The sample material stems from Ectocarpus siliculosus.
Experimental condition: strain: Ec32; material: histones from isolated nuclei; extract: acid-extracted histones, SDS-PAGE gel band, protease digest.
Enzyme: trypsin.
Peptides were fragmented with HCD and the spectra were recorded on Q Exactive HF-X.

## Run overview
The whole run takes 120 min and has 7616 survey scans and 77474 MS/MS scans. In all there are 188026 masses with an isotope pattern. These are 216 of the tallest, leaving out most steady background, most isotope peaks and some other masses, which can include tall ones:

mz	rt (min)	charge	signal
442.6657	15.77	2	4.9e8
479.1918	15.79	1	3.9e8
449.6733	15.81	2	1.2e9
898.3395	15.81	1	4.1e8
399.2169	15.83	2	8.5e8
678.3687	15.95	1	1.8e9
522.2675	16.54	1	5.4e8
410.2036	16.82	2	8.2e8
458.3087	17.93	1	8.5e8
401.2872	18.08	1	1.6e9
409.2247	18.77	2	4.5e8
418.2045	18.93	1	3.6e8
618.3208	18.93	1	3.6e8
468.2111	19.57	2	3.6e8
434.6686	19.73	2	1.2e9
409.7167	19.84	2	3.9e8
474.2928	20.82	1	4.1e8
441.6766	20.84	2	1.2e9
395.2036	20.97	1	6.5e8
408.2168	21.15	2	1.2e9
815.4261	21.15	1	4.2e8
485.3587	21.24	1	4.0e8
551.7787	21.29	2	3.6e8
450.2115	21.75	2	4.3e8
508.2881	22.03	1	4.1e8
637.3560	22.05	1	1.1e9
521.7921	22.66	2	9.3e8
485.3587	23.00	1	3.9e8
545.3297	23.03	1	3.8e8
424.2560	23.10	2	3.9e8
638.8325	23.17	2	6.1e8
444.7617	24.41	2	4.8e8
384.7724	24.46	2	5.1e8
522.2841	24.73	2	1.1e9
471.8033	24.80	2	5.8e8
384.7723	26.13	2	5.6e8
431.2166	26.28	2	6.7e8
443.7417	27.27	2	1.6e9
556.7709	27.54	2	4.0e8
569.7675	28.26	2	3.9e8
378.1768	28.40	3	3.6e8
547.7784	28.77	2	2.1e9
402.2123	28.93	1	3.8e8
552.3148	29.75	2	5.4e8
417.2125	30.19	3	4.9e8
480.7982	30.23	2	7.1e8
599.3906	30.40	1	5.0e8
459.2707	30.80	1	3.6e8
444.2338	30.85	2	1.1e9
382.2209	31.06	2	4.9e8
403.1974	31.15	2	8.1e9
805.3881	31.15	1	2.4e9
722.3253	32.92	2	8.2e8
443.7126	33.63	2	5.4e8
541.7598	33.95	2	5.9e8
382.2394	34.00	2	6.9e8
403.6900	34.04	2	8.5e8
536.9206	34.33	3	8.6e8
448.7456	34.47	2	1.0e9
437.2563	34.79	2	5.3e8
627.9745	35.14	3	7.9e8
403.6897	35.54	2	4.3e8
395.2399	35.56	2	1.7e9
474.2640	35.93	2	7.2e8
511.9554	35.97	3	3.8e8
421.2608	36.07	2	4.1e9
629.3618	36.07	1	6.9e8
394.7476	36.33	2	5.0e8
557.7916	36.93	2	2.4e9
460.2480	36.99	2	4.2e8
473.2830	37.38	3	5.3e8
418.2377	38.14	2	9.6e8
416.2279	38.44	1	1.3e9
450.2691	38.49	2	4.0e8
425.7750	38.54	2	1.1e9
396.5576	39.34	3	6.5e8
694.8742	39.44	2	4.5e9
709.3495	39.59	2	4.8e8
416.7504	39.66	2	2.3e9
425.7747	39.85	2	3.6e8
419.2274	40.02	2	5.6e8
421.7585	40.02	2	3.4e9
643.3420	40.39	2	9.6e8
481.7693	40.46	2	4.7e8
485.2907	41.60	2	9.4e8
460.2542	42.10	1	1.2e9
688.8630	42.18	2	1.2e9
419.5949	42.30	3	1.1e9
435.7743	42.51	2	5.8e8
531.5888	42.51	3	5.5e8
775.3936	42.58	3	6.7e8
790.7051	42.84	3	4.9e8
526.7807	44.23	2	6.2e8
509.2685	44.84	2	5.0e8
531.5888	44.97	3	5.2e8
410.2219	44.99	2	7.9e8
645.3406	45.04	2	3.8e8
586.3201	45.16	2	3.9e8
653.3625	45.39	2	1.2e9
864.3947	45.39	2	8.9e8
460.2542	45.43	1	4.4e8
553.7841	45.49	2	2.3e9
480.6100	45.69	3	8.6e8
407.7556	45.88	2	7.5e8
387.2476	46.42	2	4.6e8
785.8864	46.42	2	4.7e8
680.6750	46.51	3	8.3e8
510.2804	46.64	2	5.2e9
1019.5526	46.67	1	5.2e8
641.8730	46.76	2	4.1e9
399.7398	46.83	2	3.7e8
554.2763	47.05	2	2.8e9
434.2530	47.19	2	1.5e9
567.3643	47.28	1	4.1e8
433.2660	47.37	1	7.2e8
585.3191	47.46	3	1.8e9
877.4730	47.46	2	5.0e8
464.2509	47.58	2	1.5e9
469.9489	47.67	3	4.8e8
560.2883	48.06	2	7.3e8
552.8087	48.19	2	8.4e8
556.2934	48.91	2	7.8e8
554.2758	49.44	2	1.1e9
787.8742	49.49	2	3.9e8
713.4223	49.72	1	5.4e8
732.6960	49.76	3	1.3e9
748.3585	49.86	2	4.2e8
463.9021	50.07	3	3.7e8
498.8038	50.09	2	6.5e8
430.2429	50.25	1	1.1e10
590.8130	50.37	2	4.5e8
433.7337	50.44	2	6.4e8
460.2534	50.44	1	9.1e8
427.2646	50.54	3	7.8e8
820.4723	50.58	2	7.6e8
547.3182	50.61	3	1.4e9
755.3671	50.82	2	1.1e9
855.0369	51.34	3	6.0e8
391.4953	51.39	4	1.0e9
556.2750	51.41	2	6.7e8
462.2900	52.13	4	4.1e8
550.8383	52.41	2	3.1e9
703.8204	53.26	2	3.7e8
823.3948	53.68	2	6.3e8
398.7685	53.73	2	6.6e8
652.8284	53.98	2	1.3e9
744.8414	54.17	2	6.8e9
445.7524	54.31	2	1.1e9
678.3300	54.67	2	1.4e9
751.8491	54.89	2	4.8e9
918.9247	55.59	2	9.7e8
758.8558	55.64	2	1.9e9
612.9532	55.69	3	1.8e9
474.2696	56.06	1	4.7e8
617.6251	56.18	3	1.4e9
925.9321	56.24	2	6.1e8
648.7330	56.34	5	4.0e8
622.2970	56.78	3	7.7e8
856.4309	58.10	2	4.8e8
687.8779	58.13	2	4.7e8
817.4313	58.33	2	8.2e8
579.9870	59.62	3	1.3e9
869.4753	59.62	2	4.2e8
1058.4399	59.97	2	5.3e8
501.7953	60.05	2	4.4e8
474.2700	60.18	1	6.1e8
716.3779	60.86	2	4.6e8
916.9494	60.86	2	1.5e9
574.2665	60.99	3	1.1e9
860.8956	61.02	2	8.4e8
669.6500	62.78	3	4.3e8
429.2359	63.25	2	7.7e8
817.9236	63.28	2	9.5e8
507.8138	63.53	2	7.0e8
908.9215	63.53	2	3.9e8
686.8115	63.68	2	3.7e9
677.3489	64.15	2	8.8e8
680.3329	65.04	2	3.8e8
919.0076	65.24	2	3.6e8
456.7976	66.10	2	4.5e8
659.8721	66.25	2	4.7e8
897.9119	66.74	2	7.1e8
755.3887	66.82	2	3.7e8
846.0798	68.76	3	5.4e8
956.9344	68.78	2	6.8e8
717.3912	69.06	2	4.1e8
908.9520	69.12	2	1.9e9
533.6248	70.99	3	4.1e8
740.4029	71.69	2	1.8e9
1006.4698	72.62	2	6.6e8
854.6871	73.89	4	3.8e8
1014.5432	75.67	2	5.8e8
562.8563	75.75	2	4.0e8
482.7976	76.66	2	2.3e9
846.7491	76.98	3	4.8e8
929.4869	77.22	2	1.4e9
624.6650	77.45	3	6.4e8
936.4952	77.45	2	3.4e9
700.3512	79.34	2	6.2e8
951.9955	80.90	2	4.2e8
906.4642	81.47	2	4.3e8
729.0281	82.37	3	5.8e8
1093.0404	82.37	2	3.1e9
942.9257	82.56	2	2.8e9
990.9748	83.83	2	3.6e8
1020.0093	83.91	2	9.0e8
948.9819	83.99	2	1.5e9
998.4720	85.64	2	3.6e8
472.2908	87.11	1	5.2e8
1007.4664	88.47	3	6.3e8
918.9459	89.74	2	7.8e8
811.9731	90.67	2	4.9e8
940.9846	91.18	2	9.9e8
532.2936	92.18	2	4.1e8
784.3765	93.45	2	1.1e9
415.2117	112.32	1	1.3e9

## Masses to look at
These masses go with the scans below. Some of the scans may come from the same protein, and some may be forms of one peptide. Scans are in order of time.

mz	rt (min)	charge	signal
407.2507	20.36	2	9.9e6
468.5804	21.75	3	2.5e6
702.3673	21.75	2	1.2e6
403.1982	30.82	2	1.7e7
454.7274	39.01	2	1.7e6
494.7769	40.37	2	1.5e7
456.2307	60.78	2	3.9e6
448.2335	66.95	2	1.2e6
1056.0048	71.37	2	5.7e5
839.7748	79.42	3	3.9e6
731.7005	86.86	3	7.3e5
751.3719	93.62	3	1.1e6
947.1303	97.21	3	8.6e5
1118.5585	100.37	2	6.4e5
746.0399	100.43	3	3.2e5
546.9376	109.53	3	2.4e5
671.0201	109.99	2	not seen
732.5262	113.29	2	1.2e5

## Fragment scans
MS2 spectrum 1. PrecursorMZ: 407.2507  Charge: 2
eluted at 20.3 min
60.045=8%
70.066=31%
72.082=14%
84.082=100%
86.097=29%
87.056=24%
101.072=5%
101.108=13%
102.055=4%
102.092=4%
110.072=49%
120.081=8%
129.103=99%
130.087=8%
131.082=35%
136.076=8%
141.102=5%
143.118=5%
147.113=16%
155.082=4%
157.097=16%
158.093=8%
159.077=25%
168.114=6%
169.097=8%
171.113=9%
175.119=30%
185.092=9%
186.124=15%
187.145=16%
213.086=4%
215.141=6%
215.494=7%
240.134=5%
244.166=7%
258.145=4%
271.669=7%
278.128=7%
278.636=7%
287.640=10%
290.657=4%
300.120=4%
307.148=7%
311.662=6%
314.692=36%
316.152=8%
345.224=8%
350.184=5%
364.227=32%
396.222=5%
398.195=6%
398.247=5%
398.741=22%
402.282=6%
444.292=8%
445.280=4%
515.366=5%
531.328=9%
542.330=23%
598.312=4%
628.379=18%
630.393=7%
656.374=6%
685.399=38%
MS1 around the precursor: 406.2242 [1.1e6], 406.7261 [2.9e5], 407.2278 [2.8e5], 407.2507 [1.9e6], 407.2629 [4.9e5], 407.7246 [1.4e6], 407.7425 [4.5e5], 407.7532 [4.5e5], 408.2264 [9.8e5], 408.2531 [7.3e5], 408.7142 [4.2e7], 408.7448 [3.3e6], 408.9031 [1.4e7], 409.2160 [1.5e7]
ID: KGPSVAVR
Conf.: near certain
Other contenders: -
Protein: AAA+ ATPase domain-containing protein (Esi_0453_0018, D7G1N3)
Peak labels: y1 = 175.119, y3 = 345.224, y4 = 444.292, y5 = 531.328, y6 = 628.379, y6++ = 314.692, y7 = 685.399, b2 = 186.124, y1-NH3 = 158.093, b2-H2O = 168.114, b2-NH3 = 169.097, a1 = 101.108, precursor-H2O++ = 398.247, precursor-NH3++ = 398.741, int(SVA-H2O) = 240.134, int(SVA) = 258.145, S immonium = 60.045, P immonium = 70.066, V immonium = 72.082, K-NH3 immonium = 84.082

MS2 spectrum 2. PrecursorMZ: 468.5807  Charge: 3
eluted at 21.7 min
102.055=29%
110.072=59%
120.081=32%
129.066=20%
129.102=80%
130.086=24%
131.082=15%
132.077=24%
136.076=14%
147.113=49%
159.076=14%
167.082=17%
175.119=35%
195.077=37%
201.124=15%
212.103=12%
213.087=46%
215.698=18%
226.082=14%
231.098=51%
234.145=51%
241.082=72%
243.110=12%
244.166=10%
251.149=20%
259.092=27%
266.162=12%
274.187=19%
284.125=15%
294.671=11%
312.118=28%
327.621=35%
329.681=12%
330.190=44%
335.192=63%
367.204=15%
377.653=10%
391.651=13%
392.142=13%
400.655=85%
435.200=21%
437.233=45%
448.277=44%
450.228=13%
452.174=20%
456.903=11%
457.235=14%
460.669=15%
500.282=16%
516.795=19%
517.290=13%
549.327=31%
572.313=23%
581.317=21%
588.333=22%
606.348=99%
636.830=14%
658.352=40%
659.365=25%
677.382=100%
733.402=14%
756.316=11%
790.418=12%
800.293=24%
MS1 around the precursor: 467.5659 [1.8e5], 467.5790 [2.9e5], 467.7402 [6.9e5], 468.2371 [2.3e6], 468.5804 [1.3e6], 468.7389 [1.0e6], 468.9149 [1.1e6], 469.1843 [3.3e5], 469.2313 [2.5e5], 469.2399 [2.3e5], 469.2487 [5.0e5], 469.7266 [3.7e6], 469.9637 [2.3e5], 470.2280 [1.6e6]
ID: NQEVFKPREEK
Conf.: near certain
Other contenders: -
Protein: AAA+ ATPase domain-containing protein (Esi_0453_0018, D7G1N3)
Peak labels: y1 = 147.113, y5 = 658.352, y5++ = 329.681, y8++ = 516.795, y9++ = 581.317, b2 = 243.110, y1-H2O = 129.102, y1-NH3 = 130.086, y9-H2O++ = 572.313, y10-NH3++ = 636.830, b2-NH3 = 226.082, E immonium = 102.055, F immonium = 120.081

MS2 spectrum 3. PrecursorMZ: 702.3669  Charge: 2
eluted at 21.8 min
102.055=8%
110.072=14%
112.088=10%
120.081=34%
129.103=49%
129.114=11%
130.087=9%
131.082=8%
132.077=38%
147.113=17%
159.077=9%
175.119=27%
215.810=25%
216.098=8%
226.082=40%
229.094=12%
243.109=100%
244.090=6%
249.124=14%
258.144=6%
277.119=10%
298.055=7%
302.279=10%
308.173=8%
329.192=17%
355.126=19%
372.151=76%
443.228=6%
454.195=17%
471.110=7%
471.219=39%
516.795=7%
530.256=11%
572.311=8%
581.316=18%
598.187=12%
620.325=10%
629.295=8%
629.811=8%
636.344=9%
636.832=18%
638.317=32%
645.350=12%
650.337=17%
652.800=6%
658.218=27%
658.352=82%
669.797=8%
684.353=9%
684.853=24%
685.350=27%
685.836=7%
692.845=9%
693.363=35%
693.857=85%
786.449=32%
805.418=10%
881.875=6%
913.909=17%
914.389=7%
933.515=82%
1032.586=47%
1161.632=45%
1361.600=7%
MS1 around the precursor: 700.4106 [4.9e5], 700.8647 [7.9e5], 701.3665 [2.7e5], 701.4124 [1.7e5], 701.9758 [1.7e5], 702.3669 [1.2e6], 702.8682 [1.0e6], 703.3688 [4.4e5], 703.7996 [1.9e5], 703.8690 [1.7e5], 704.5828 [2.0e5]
The same neutral mass as scan 2, in a different charge state and at about the same time. Recurring here: scan 2's b2, y1, y5, y8++ and y9++.
ID: NQEVFKPREEK
Conf.: near certain
Other contenders: -
Protein: AAA+ ATPase domain-containing protein (Esi_0453_0018, D7G1N3)
Peak labels: y1 = 147.113, y5 = 658.352, y6 = 786.449, y7 = 933.515, y8 = 1032.586, y8++ = 516.795, y9 = 1161.632, y9++ = 581.316, y10++ = 645.350, b2 = 243.109, b3 = 372.151, b4 = 471.219, y1-H2O = 129.103, y1-NH3 = 130.087, y2-H2O = 258.144, y9-H2O++ = 572.311, y10-H2O++ = 636.344, y10-NH3++ = 636.832, b2-NH3 = 226.082, b3-NH3 = 355.126, b4-NH3 = 454.195, a4 = 443.228, precursor-H2O++ = 693.363, precursor-NH3++ = 693.857, E immonium = 102.055, R-NH3 immonium = 112.088, F immonium = 120.081, R immonium = 129.114

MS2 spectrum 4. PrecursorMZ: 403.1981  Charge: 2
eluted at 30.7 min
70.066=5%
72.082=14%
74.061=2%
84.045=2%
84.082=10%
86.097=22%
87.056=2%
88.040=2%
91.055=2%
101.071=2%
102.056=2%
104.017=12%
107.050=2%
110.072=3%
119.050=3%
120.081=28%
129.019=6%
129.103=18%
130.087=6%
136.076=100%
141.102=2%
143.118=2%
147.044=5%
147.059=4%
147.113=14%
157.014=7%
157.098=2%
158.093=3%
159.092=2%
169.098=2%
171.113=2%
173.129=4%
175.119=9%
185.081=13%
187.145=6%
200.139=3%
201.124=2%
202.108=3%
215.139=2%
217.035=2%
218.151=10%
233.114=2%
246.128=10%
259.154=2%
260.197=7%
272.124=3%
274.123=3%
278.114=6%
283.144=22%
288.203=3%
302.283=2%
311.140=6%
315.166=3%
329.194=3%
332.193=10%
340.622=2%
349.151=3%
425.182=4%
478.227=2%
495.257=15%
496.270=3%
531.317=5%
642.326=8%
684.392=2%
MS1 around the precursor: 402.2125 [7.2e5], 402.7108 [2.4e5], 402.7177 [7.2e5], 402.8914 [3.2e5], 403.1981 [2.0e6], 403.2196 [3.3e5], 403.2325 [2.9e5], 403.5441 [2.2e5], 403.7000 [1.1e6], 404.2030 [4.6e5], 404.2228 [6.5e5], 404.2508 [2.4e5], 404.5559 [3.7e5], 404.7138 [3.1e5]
ID: unassigned

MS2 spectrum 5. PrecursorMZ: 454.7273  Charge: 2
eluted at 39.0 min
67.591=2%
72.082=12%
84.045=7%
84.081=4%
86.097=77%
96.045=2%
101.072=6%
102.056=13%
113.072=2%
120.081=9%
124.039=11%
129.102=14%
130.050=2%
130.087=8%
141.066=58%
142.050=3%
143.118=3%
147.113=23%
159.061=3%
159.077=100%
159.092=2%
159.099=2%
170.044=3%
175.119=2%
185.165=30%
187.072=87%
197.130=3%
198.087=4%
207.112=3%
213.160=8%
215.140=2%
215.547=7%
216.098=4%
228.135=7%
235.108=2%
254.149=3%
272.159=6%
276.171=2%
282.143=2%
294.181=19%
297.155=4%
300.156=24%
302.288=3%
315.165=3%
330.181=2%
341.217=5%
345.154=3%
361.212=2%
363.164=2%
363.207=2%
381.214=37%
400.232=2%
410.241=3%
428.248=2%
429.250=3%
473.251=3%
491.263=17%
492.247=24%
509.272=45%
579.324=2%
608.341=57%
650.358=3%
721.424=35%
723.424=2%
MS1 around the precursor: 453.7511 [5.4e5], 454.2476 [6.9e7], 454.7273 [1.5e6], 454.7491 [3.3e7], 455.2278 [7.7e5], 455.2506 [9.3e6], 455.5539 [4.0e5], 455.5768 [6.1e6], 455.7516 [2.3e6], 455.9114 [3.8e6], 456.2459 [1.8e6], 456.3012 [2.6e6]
ID: not identified
A peptide near this m/z would explain some peaks: GELVQSFK, charge 2, m/z 454.25; its peaks: y1 = 147.113, b2 = 187.072, y2 = 294.181, b3 = 300.156, y3 = 381.214, y4 = 509.272, y5 = 608.341, y6 = 721.424

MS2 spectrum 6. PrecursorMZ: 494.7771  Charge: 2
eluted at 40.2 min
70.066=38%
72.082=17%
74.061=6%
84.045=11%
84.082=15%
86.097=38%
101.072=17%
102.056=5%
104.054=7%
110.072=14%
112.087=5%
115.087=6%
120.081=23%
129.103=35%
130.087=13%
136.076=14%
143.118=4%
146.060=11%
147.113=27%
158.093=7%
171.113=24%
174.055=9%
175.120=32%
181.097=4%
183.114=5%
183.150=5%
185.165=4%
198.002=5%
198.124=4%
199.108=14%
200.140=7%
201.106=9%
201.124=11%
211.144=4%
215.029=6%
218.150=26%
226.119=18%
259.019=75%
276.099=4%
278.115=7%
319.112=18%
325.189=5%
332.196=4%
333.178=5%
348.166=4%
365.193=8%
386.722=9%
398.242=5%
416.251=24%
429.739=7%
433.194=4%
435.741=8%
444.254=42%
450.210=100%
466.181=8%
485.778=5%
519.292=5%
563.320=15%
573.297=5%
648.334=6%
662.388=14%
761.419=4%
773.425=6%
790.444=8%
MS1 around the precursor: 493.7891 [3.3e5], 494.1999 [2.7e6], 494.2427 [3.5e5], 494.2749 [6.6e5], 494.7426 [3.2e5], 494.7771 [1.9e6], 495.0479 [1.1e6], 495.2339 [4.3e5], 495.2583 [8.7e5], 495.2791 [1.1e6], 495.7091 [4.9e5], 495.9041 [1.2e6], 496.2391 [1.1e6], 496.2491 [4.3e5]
ID: TPQVFPTAK
Conf.: near certain
Other contenders: -
Protein: AAA+ ATPase domain-containing protein (Esi_0453_0018, D7G1N3)
Peak labels: y1 = 147.113, y2 = 218.150, y4 = 416.251, y5 = 563.320, y6 = 662.388, y7 = 790.444, y8++ = 444.254, b2 = 199.108, y1-H2O = 129.103, y1-NH3 = 130.087, y2-H2O = 200.140, y2-NH3 = 201.124, y4-H2O = 398.242, y7-NH3 = 773.425, y7-H2O++ = 386.722, y8-NH3++ = 435.741, b2-H2O = 181.097, a1 = 74.061, a2 = 171.113, int(PQV) = 325.189, P immonium = 70.066, V immonium = 72.082, Q-NH3 immonium = 84.045, K-NH3 immonium = 84.082, Q immonium = 101.072, F immonium = 120.081

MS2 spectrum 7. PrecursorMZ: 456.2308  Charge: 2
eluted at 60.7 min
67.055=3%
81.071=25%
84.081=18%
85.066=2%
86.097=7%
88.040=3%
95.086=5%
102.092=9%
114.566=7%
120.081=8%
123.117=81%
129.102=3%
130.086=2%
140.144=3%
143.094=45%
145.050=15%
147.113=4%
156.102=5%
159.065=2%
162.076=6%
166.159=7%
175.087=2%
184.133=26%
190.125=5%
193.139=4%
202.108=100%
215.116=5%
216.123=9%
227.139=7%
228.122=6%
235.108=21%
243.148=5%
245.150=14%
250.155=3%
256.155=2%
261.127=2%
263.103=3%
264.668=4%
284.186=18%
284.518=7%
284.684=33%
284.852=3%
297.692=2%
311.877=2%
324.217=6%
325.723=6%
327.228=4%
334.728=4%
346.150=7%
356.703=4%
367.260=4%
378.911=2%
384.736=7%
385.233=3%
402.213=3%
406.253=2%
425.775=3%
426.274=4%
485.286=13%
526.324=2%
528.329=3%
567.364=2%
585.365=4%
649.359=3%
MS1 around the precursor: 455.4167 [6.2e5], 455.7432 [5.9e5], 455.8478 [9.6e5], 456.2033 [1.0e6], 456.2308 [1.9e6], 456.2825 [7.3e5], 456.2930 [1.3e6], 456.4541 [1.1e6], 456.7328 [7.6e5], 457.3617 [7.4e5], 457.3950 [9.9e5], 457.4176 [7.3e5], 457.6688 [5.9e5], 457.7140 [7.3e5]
ID: DFLM(+15.99)LEK
Conf.: very likely
Other contenders: -
Protein: AAA+ ATPase domain-containing protein (Esi_0453_0018, D7G1N3)
Peak labels: y1 = 147.113, y5 = 649.359, b2 = 263.103, y1-H2O = 129.102, y1-NH3 = 130.086, a1 = 88.040, a2 = 235.108, K-NH3 immonium = 84.081, L/I immonium = 86.097, F immonium = 120.081

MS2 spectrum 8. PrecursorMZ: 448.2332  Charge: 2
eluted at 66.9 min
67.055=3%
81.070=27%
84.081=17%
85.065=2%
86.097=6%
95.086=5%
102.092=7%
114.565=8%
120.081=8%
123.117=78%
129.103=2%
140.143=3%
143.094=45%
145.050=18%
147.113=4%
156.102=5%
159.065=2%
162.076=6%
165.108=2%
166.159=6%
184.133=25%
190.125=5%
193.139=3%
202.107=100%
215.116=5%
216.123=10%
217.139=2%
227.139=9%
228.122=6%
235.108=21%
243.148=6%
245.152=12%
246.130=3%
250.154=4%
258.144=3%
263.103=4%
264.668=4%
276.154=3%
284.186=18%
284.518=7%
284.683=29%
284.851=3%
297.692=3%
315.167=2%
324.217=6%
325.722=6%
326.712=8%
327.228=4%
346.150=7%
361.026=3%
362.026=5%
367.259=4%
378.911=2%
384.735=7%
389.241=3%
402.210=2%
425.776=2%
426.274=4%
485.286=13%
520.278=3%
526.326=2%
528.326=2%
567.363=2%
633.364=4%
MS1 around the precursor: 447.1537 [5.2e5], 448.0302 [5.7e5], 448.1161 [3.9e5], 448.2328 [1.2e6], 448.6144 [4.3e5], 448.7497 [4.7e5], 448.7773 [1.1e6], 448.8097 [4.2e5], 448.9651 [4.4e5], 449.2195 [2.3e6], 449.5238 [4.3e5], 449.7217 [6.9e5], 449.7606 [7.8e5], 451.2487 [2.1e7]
Against scan 7, this peptide measures about 16.00 Da lighter. Recurring here: that scan's b2 and y1. Moved by the same mass: that scan's y5 to 633.364.
ID: DFLMLEK
Conf.: very likely
Other contenders: -
Protein: AAA+ ATPase domain-containing protein (Esi_0453_0018, D7G1N3)
Peak labels: y1 = 147.113, y2 = 276.154, y3 = 389.241, y4 = 520.278, y5 = 633.364, b2 = 263.103, y1-H2O = 129.103, y2-H2O = 258.144, a2 = 235.108, K-NH3 immonium = 84.081, L/I immonium = 86.097, F immonium = 120.081

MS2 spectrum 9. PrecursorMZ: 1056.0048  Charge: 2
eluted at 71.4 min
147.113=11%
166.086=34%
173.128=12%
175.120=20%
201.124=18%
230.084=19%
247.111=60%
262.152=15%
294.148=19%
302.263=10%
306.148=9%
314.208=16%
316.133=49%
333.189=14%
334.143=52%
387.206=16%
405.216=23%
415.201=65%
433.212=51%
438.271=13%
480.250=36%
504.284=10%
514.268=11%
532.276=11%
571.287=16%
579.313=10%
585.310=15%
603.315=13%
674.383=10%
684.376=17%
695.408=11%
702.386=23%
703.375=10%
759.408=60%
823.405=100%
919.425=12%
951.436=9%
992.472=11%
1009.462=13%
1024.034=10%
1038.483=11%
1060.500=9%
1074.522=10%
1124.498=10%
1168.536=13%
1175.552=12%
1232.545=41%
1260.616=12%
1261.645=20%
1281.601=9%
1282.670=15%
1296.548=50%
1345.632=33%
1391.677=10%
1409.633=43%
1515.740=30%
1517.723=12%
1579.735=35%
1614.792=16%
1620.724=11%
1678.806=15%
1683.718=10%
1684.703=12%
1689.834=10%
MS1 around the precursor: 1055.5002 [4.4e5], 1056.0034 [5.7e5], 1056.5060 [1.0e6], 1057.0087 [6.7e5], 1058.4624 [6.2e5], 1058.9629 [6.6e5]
ID: VM(+15.99)SVVGILGDDADPM(+31.99)VSVMK
Conf.: toss-up
Other contenders: VM(+15.99)SVVGILGDDADPMVSVM(+31.99)K, toss-up
Protein: AAA+ ATPase domain-containing protein (Esi_0453_0018, D7G1N3)
Peak labels, assuming the first: y1 = 147.113, y7 = 823.405, y9 = 1009.462, y10 = 1124.498, y12 = 1296.548, y13 = 1409.633, y15 = 1579.735, y16 = 1678.806, b2 = 247.111, b3 = 334.143, b4 = 433.212, b5 = 532.276, b7 = 702.386, b3-H2O = 316.133, b4-H2O = 415.201, b5-H2O = 514.268, b6-H2O = 571.287, b7-H2O = 684.376, a3 = 306.148, a4 = 405.216, a5 = 504.284

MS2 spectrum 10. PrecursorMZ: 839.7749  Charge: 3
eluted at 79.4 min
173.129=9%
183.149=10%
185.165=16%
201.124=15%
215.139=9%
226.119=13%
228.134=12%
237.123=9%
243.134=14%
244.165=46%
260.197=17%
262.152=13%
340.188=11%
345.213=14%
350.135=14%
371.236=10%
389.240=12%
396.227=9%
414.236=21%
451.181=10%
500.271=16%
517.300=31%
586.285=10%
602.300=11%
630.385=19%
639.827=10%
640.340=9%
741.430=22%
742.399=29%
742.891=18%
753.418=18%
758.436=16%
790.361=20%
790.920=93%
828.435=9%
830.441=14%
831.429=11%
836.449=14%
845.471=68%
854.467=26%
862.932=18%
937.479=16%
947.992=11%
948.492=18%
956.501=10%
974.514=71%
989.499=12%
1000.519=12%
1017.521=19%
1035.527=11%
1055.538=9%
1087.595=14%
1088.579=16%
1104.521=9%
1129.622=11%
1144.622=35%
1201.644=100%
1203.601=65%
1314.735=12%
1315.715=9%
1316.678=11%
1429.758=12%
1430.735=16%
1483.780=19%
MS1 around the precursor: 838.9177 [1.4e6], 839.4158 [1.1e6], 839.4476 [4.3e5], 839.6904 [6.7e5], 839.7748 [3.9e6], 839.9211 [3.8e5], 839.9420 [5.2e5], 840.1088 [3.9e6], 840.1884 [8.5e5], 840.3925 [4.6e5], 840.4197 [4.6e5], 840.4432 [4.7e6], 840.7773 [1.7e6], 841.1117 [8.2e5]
ID: VDKAPLETYADIGGLESQIQEIK
Conf.: near certain
Other contenders: -
Protein: AAA+ ATPase domain-containing protein (Esi_0453_0018, D7G1N3)
Peak labels: y2 = 260.197, y3 = 389.240, y4 = 517.300, y5 = 630.385, y6 = 758.436, y7 = 845.471, y8 = 974.514, y9 = 1087.595, y10 = 1144.622, y11 = 1201.644, y12 = 1314.735, y13 = 1429.758, b4 = 414.236, b7 = 753.418, b8 = 854.467, b9 = 1017.521, b10 = 1088.579, b11 = 1203.601, b11++ = 602.300, b12 = 1316.678, b14 = 1430.735, y3-H2O = 371.236, y4-NH3 = 500.271, y7-NH3 = 828.435, y8-H2O = 956.501, y14-NH3 = 1483.780, y14-NH3++ = 742.399, b4-H2O = 396.227, b8-H2O = 836.449, int(LE-CO) = 215.139, int(IGG) = 228.134, int(LE) = 243.134, int(PLE) = 340.188, int(YAD) = 350.135, int(TYAD) = 451.181

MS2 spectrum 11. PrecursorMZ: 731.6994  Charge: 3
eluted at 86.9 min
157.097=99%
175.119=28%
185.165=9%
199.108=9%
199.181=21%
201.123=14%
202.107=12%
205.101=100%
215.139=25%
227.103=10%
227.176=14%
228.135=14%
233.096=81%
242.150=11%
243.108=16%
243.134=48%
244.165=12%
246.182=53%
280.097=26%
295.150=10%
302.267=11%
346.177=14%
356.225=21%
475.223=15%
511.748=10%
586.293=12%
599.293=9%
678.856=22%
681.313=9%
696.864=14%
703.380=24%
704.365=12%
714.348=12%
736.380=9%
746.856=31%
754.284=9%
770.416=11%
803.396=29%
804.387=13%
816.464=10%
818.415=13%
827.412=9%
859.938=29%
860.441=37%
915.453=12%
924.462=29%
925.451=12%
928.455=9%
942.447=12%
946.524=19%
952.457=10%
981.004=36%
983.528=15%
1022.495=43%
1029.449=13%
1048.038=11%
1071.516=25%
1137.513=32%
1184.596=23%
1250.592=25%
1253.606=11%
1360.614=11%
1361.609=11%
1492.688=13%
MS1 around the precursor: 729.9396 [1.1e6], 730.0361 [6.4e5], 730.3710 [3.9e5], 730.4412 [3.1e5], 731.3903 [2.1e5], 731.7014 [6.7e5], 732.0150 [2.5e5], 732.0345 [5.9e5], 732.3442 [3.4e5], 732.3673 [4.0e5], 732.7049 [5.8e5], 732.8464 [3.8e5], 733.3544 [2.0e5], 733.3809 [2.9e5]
ID: TMLELLNQLDGFDERGDVK
Conf.: near certain
Other contenders: -
Protein: AAA+ ATPase domain-containing protein (Esi_0453_0018, D7G1N3)
Peak labels: y2 = 246.182, y6 = 703.380, y7 = 818.415, y9 = 1022.495, y9++ = 511.748, y10 = 1137.513, y11 = 1250.592, y13 = 1492.688, y13++ = 746.856, y14++ = 803.396, y15++ = 859.938, y16++ = 924.462, y17++ = 981.004, b2 = 233.096, b3 = 346.177, b4 = 475.223, y12-NH3++ = 681.313, y16-H2O++ = 915.453, a2 = 205.101, int(LL-CO) = 199.181, int(LE-CO) = 215.139, int(LL) = 227.176, int(LN) = 228.135, int(QL) = 242.150, int(NQ) = 243.108, int(LE) = 243.134, y15++ iso1 = 860.441

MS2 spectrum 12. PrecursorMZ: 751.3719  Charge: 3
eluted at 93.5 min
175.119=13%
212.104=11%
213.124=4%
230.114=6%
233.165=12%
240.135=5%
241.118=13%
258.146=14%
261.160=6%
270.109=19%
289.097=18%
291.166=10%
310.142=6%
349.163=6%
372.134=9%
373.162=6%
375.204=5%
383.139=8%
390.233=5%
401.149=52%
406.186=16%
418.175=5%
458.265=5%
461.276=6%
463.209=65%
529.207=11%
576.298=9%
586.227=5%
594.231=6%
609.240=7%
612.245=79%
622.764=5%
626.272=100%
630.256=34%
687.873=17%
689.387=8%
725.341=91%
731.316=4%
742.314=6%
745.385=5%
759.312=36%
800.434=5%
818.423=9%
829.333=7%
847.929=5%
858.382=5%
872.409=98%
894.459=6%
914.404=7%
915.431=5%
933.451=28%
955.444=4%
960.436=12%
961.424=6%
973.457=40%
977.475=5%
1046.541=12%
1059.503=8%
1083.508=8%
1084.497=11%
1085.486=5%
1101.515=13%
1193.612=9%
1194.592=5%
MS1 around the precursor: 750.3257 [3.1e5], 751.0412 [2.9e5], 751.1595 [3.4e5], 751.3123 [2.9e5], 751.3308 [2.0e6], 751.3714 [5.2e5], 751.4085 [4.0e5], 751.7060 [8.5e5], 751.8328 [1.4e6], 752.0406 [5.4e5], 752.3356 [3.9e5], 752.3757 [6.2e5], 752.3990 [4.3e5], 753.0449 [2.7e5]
ID: VADEM(+15.99)SPTLVFIDEIDAVGSK
Conf.: very likely
Other contenders: -
Protein: AAA+ ATPase domain-containing protein (Esi_0453_0018, D7G1N3)
Peak labels: y3 = 291.166, y4 = 390.233, y5 = 461.276, y6 = 576.298, y7 = 689.387, y8 = 818.423, y9 = 933.451, y10 = 1046.541, y11 = 1193.612, b9 = 960.436, b10 = 1059.503, y9-H2O = 915.431, y14-NH3++ = 745.385, b8-H2O = 829.333, a3 = 258.146

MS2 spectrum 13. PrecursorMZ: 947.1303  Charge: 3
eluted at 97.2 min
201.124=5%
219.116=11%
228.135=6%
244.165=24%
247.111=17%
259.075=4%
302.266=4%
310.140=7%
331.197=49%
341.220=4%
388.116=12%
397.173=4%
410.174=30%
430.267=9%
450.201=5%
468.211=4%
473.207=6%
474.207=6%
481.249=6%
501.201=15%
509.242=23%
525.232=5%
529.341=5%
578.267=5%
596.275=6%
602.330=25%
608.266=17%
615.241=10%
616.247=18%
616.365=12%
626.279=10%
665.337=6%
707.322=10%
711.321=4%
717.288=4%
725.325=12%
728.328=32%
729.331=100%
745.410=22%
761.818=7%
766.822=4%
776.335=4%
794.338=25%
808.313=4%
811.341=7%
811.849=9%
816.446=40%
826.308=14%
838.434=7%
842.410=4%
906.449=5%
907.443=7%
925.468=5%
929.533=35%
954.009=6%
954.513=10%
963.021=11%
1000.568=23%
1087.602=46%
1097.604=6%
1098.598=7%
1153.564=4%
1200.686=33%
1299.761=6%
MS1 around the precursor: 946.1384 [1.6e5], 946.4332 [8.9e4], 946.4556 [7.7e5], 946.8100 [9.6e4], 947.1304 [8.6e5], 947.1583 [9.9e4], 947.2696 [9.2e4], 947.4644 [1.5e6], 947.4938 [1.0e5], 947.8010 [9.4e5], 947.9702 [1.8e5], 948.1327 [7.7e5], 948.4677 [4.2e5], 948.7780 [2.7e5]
ID: unassigned

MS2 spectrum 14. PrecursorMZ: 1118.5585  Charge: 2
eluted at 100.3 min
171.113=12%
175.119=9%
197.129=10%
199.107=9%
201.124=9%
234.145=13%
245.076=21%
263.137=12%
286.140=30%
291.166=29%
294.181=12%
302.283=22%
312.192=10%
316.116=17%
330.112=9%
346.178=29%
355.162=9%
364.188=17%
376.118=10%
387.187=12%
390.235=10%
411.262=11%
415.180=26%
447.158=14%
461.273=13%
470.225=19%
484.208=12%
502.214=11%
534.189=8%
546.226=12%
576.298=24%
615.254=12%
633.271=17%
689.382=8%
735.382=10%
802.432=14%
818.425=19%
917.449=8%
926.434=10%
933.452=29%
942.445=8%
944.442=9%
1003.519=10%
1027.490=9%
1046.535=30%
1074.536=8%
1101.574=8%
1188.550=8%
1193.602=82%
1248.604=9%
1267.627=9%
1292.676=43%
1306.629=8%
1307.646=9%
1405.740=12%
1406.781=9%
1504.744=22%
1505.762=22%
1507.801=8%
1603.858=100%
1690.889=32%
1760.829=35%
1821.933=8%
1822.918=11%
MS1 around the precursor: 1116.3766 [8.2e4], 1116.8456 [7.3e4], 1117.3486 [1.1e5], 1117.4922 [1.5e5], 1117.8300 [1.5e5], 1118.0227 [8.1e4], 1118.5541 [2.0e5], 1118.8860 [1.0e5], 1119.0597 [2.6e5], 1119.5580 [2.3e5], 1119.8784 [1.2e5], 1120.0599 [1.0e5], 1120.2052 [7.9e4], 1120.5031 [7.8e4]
Against scan 12, the neutral mass is about 15.99 Da lighter. The peaks in common include that scan's y4, y5, y6, y7, y8, y9, y10 and y11. Moved by the same mass: that scan's b9 to 944.442.
ID: VADEMSPTLVFIDEIDAVGSK
Conf.: near certain
Other contenders: -
Protein: AAA+ ATPase domain-containing protein (Esi_0453_0018, D7G1N3)
Peak labels: y2 = 234.145, y3 = 291.166, y4 = 390.235, y5 = 461.273, y6 = 576.298, y7 = 689.382, y8 = 818.425, y9 = 933.452, y10 = 1046.535, y11 = 1193.602, y12 = 1292.676, y15 = 1603.858, y15++ = 802.432, y16 = 1690.889, y17 = 1821.933, b2 = 171.113, b3 = 286.140, b4 = 415.180, b5 = 546.226, b9 = 944.442, b9-H2O = 926.434, a4 = 387.187, int(PT) = 199.107, int(DE) = 245.076, int(PTL-H2O) = 294.181, int(PTL) = 312.192, int(ADE) = 316.116, int(DEM) = 376.118, int(PTLV) = 411.262, int(ADEM) = 447.158

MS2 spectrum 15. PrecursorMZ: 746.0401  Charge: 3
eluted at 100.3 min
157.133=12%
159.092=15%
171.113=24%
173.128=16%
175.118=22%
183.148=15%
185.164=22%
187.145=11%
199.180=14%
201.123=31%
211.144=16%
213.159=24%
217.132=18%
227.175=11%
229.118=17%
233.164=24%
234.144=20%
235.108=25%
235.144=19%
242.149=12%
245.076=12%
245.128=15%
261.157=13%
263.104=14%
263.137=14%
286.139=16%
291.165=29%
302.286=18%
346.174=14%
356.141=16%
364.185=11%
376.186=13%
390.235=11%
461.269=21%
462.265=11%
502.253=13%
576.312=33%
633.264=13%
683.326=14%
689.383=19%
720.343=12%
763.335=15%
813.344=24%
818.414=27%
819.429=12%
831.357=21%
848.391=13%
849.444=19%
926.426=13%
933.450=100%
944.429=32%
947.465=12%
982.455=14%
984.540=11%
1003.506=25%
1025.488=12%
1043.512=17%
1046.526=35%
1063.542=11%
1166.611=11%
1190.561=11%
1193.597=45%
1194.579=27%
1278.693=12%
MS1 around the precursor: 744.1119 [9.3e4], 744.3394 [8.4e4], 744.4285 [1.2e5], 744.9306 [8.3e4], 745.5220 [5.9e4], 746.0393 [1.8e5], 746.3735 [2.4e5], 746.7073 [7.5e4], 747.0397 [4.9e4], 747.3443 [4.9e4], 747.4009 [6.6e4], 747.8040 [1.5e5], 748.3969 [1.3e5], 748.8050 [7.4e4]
The same neutral mass as scan 14, in a different charge state and at about the same time. The peaks in common include scan 14's y3, y4, y5, y7, y8, y9, y10 and y11.
ID: VADEMSPTLVFIDEIDAVGSK
Conf.: near certain
Other contenders: -
Protein: AAA+ ATPase domain-containing protein (Esi_0453_0018, D7G1N3)
Peak labels: y2 = 234.144, y3 = 291.165, y4 = 390.235, y5 = 461.269, y7 = 689.383, y8 = 818.414, y9 = 933.450, y10 = 1046.526, y11 = 1193.597, b2 = 171.113, b3 = 286.139, b6 = 633.264, b8 = 831.357, b9 = 944.429, b10 = 1043.512, b11 = 1190.561, b8-H2O = 813.344, b9-H2O = 926.426, b10-H2O = 1025.488, int(LV-CO) = 185.164, int(ID-CO) = 201.123, int(LV) = 213.159, int(ID) = 229.118, int(FI-CO) = 233.164, int(DE) = 245.076, int(FI) = 261.157, int(FID) = 376.186

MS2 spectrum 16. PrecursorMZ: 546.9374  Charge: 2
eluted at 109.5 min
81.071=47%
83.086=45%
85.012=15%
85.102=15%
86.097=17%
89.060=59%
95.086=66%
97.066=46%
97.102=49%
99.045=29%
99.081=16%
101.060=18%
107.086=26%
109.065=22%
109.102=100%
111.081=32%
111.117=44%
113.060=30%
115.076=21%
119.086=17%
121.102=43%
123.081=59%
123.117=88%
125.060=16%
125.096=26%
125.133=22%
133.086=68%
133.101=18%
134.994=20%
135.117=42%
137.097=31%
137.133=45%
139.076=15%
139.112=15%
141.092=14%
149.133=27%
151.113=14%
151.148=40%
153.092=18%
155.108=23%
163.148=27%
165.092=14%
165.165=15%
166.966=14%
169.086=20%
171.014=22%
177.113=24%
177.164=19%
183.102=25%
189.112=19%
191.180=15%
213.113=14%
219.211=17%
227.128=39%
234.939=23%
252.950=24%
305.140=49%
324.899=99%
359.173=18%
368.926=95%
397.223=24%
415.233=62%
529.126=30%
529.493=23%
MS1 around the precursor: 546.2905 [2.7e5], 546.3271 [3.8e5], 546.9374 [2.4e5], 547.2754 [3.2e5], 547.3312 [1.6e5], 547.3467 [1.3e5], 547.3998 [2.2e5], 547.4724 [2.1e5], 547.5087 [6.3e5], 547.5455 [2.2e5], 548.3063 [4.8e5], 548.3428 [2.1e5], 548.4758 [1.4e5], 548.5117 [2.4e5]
ID: no peptide assigned

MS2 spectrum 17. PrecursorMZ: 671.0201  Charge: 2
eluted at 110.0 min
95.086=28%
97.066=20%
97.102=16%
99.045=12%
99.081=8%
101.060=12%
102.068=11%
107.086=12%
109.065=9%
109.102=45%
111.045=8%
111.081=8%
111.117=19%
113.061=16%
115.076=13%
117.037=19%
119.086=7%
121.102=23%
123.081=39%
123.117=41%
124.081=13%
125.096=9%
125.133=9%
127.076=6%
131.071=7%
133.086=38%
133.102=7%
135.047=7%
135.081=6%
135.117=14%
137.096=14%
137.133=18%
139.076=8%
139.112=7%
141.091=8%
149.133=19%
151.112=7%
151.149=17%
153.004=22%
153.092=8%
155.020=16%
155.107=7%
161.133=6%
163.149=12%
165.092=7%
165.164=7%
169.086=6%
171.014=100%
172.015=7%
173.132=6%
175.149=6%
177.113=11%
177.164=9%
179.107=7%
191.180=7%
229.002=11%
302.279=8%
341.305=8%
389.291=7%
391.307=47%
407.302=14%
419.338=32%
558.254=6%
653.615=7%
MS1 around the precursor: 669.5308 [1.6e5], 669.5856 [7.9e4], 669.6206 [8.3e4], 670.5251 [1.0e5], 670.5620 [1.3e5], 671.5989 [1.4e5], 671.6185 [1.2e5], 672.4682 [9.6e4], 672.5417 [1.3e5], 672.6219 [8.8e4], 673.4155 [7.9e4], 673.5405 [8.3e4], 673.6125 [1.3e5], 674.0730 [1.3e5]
ID: no reliable match

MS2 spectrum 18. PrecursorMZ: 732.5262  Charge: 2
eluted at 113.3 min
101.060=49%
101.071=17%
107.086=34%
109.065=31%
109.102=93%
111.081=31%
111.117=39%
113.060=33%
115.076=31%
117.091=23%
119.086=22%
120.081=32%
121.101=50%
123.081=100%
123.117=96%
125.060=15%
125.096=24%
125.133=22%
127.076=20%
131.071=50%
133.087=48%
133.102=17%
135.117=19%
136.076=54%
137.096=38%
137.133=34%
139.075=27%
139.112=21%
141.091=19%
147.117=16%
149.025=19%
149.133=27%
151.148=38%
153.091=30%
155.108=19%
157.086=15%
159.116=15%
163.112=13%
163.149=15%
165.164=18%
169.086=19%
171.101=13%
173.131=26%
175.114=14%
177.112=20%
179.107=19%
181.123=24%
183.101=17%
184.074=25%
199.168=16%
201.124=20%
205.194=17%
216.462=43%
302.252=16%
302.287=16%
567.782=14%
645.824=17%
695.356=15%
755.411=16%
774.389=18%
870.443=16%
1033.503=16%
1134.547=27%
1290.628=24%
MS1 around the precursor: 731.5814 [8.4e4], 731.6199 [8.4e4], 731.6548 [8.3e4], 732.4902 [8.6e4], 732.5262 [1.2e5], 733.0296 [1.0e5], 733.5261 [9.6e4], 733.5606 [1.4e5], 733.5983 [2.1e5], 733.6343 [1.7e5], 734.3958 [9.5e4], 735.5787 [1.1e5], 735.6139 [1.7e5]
ID: unassigned

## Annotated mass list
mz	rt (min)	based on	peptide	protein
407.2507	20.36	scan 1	KGPSVAVR	AAA+ ATPase domain-containing protein (D7G1N3)
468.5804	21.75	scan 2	NQEVFKPREEK	AAA+ ATPase domain-containing protein (D7G1N3)
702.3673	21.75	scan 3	NQEVFKPREEK	AAA+ ATPase domain-containing protein (D7G1N3)
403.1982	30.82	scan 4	no label	-
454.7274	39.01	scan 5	no label	-
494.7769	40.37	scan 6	TPQVFPTAK	AAA+ ATPase domain-containing protein (D7G1N3)
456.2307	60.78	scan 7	DFLM(+15.99)LEK	AAA+ ATPase domain-containing protein (D7G1N3)
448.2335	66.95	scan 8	DFLMLEK	AAA+ ATPase domain-containing protein (D7G1N3)
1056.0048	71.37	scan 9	VM(+15.99)SVVGILGDDADPM(+31.99)VSVMK (site uncertain)	AAA+ ATPase domain-containing protein (D7G1N3)
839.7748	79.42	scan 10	VDKAPLETYADIGGLESQIQEIK	AAA+ ATPase domain-containing protein (D7G1N3)
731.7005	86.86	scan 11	TMLELLNQLDGFDERGDVK	AAA+ ATPase domain-containing protein (D7G1N3)
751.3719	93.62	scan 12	VADEM(+15.99)SPTLVFIDEIDAVGSK	AAA+ ATPase domain-containing protein (D7G1N3)
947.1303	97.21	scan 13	no label	-
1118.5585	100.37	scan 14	VADEMSPTLVFIDEIDAVGSK	AAA+ ATPase domain-containing protein (D7G1N3)
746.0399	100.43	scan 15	VADEMSPTLVFIDEIDAVGSK	AAA+ ATPase domain-containing protein (D7G1N3)
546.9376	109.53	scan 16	no label	-
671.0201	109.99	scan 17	no label	-
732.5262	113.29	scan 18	no label	-

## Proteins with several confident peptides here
- Scans 1, 2, 3, 6, 7, 8, 9, 10, 11, 12, 14 and 15: 8 peptides of AAA+ ATPase domain-containing protein (Esi_0453_0018, D7G1N3). These scans cover residues 47-63, 76-82, 87-97, 162-204, 279-299 and 314-332 of its 446 residues.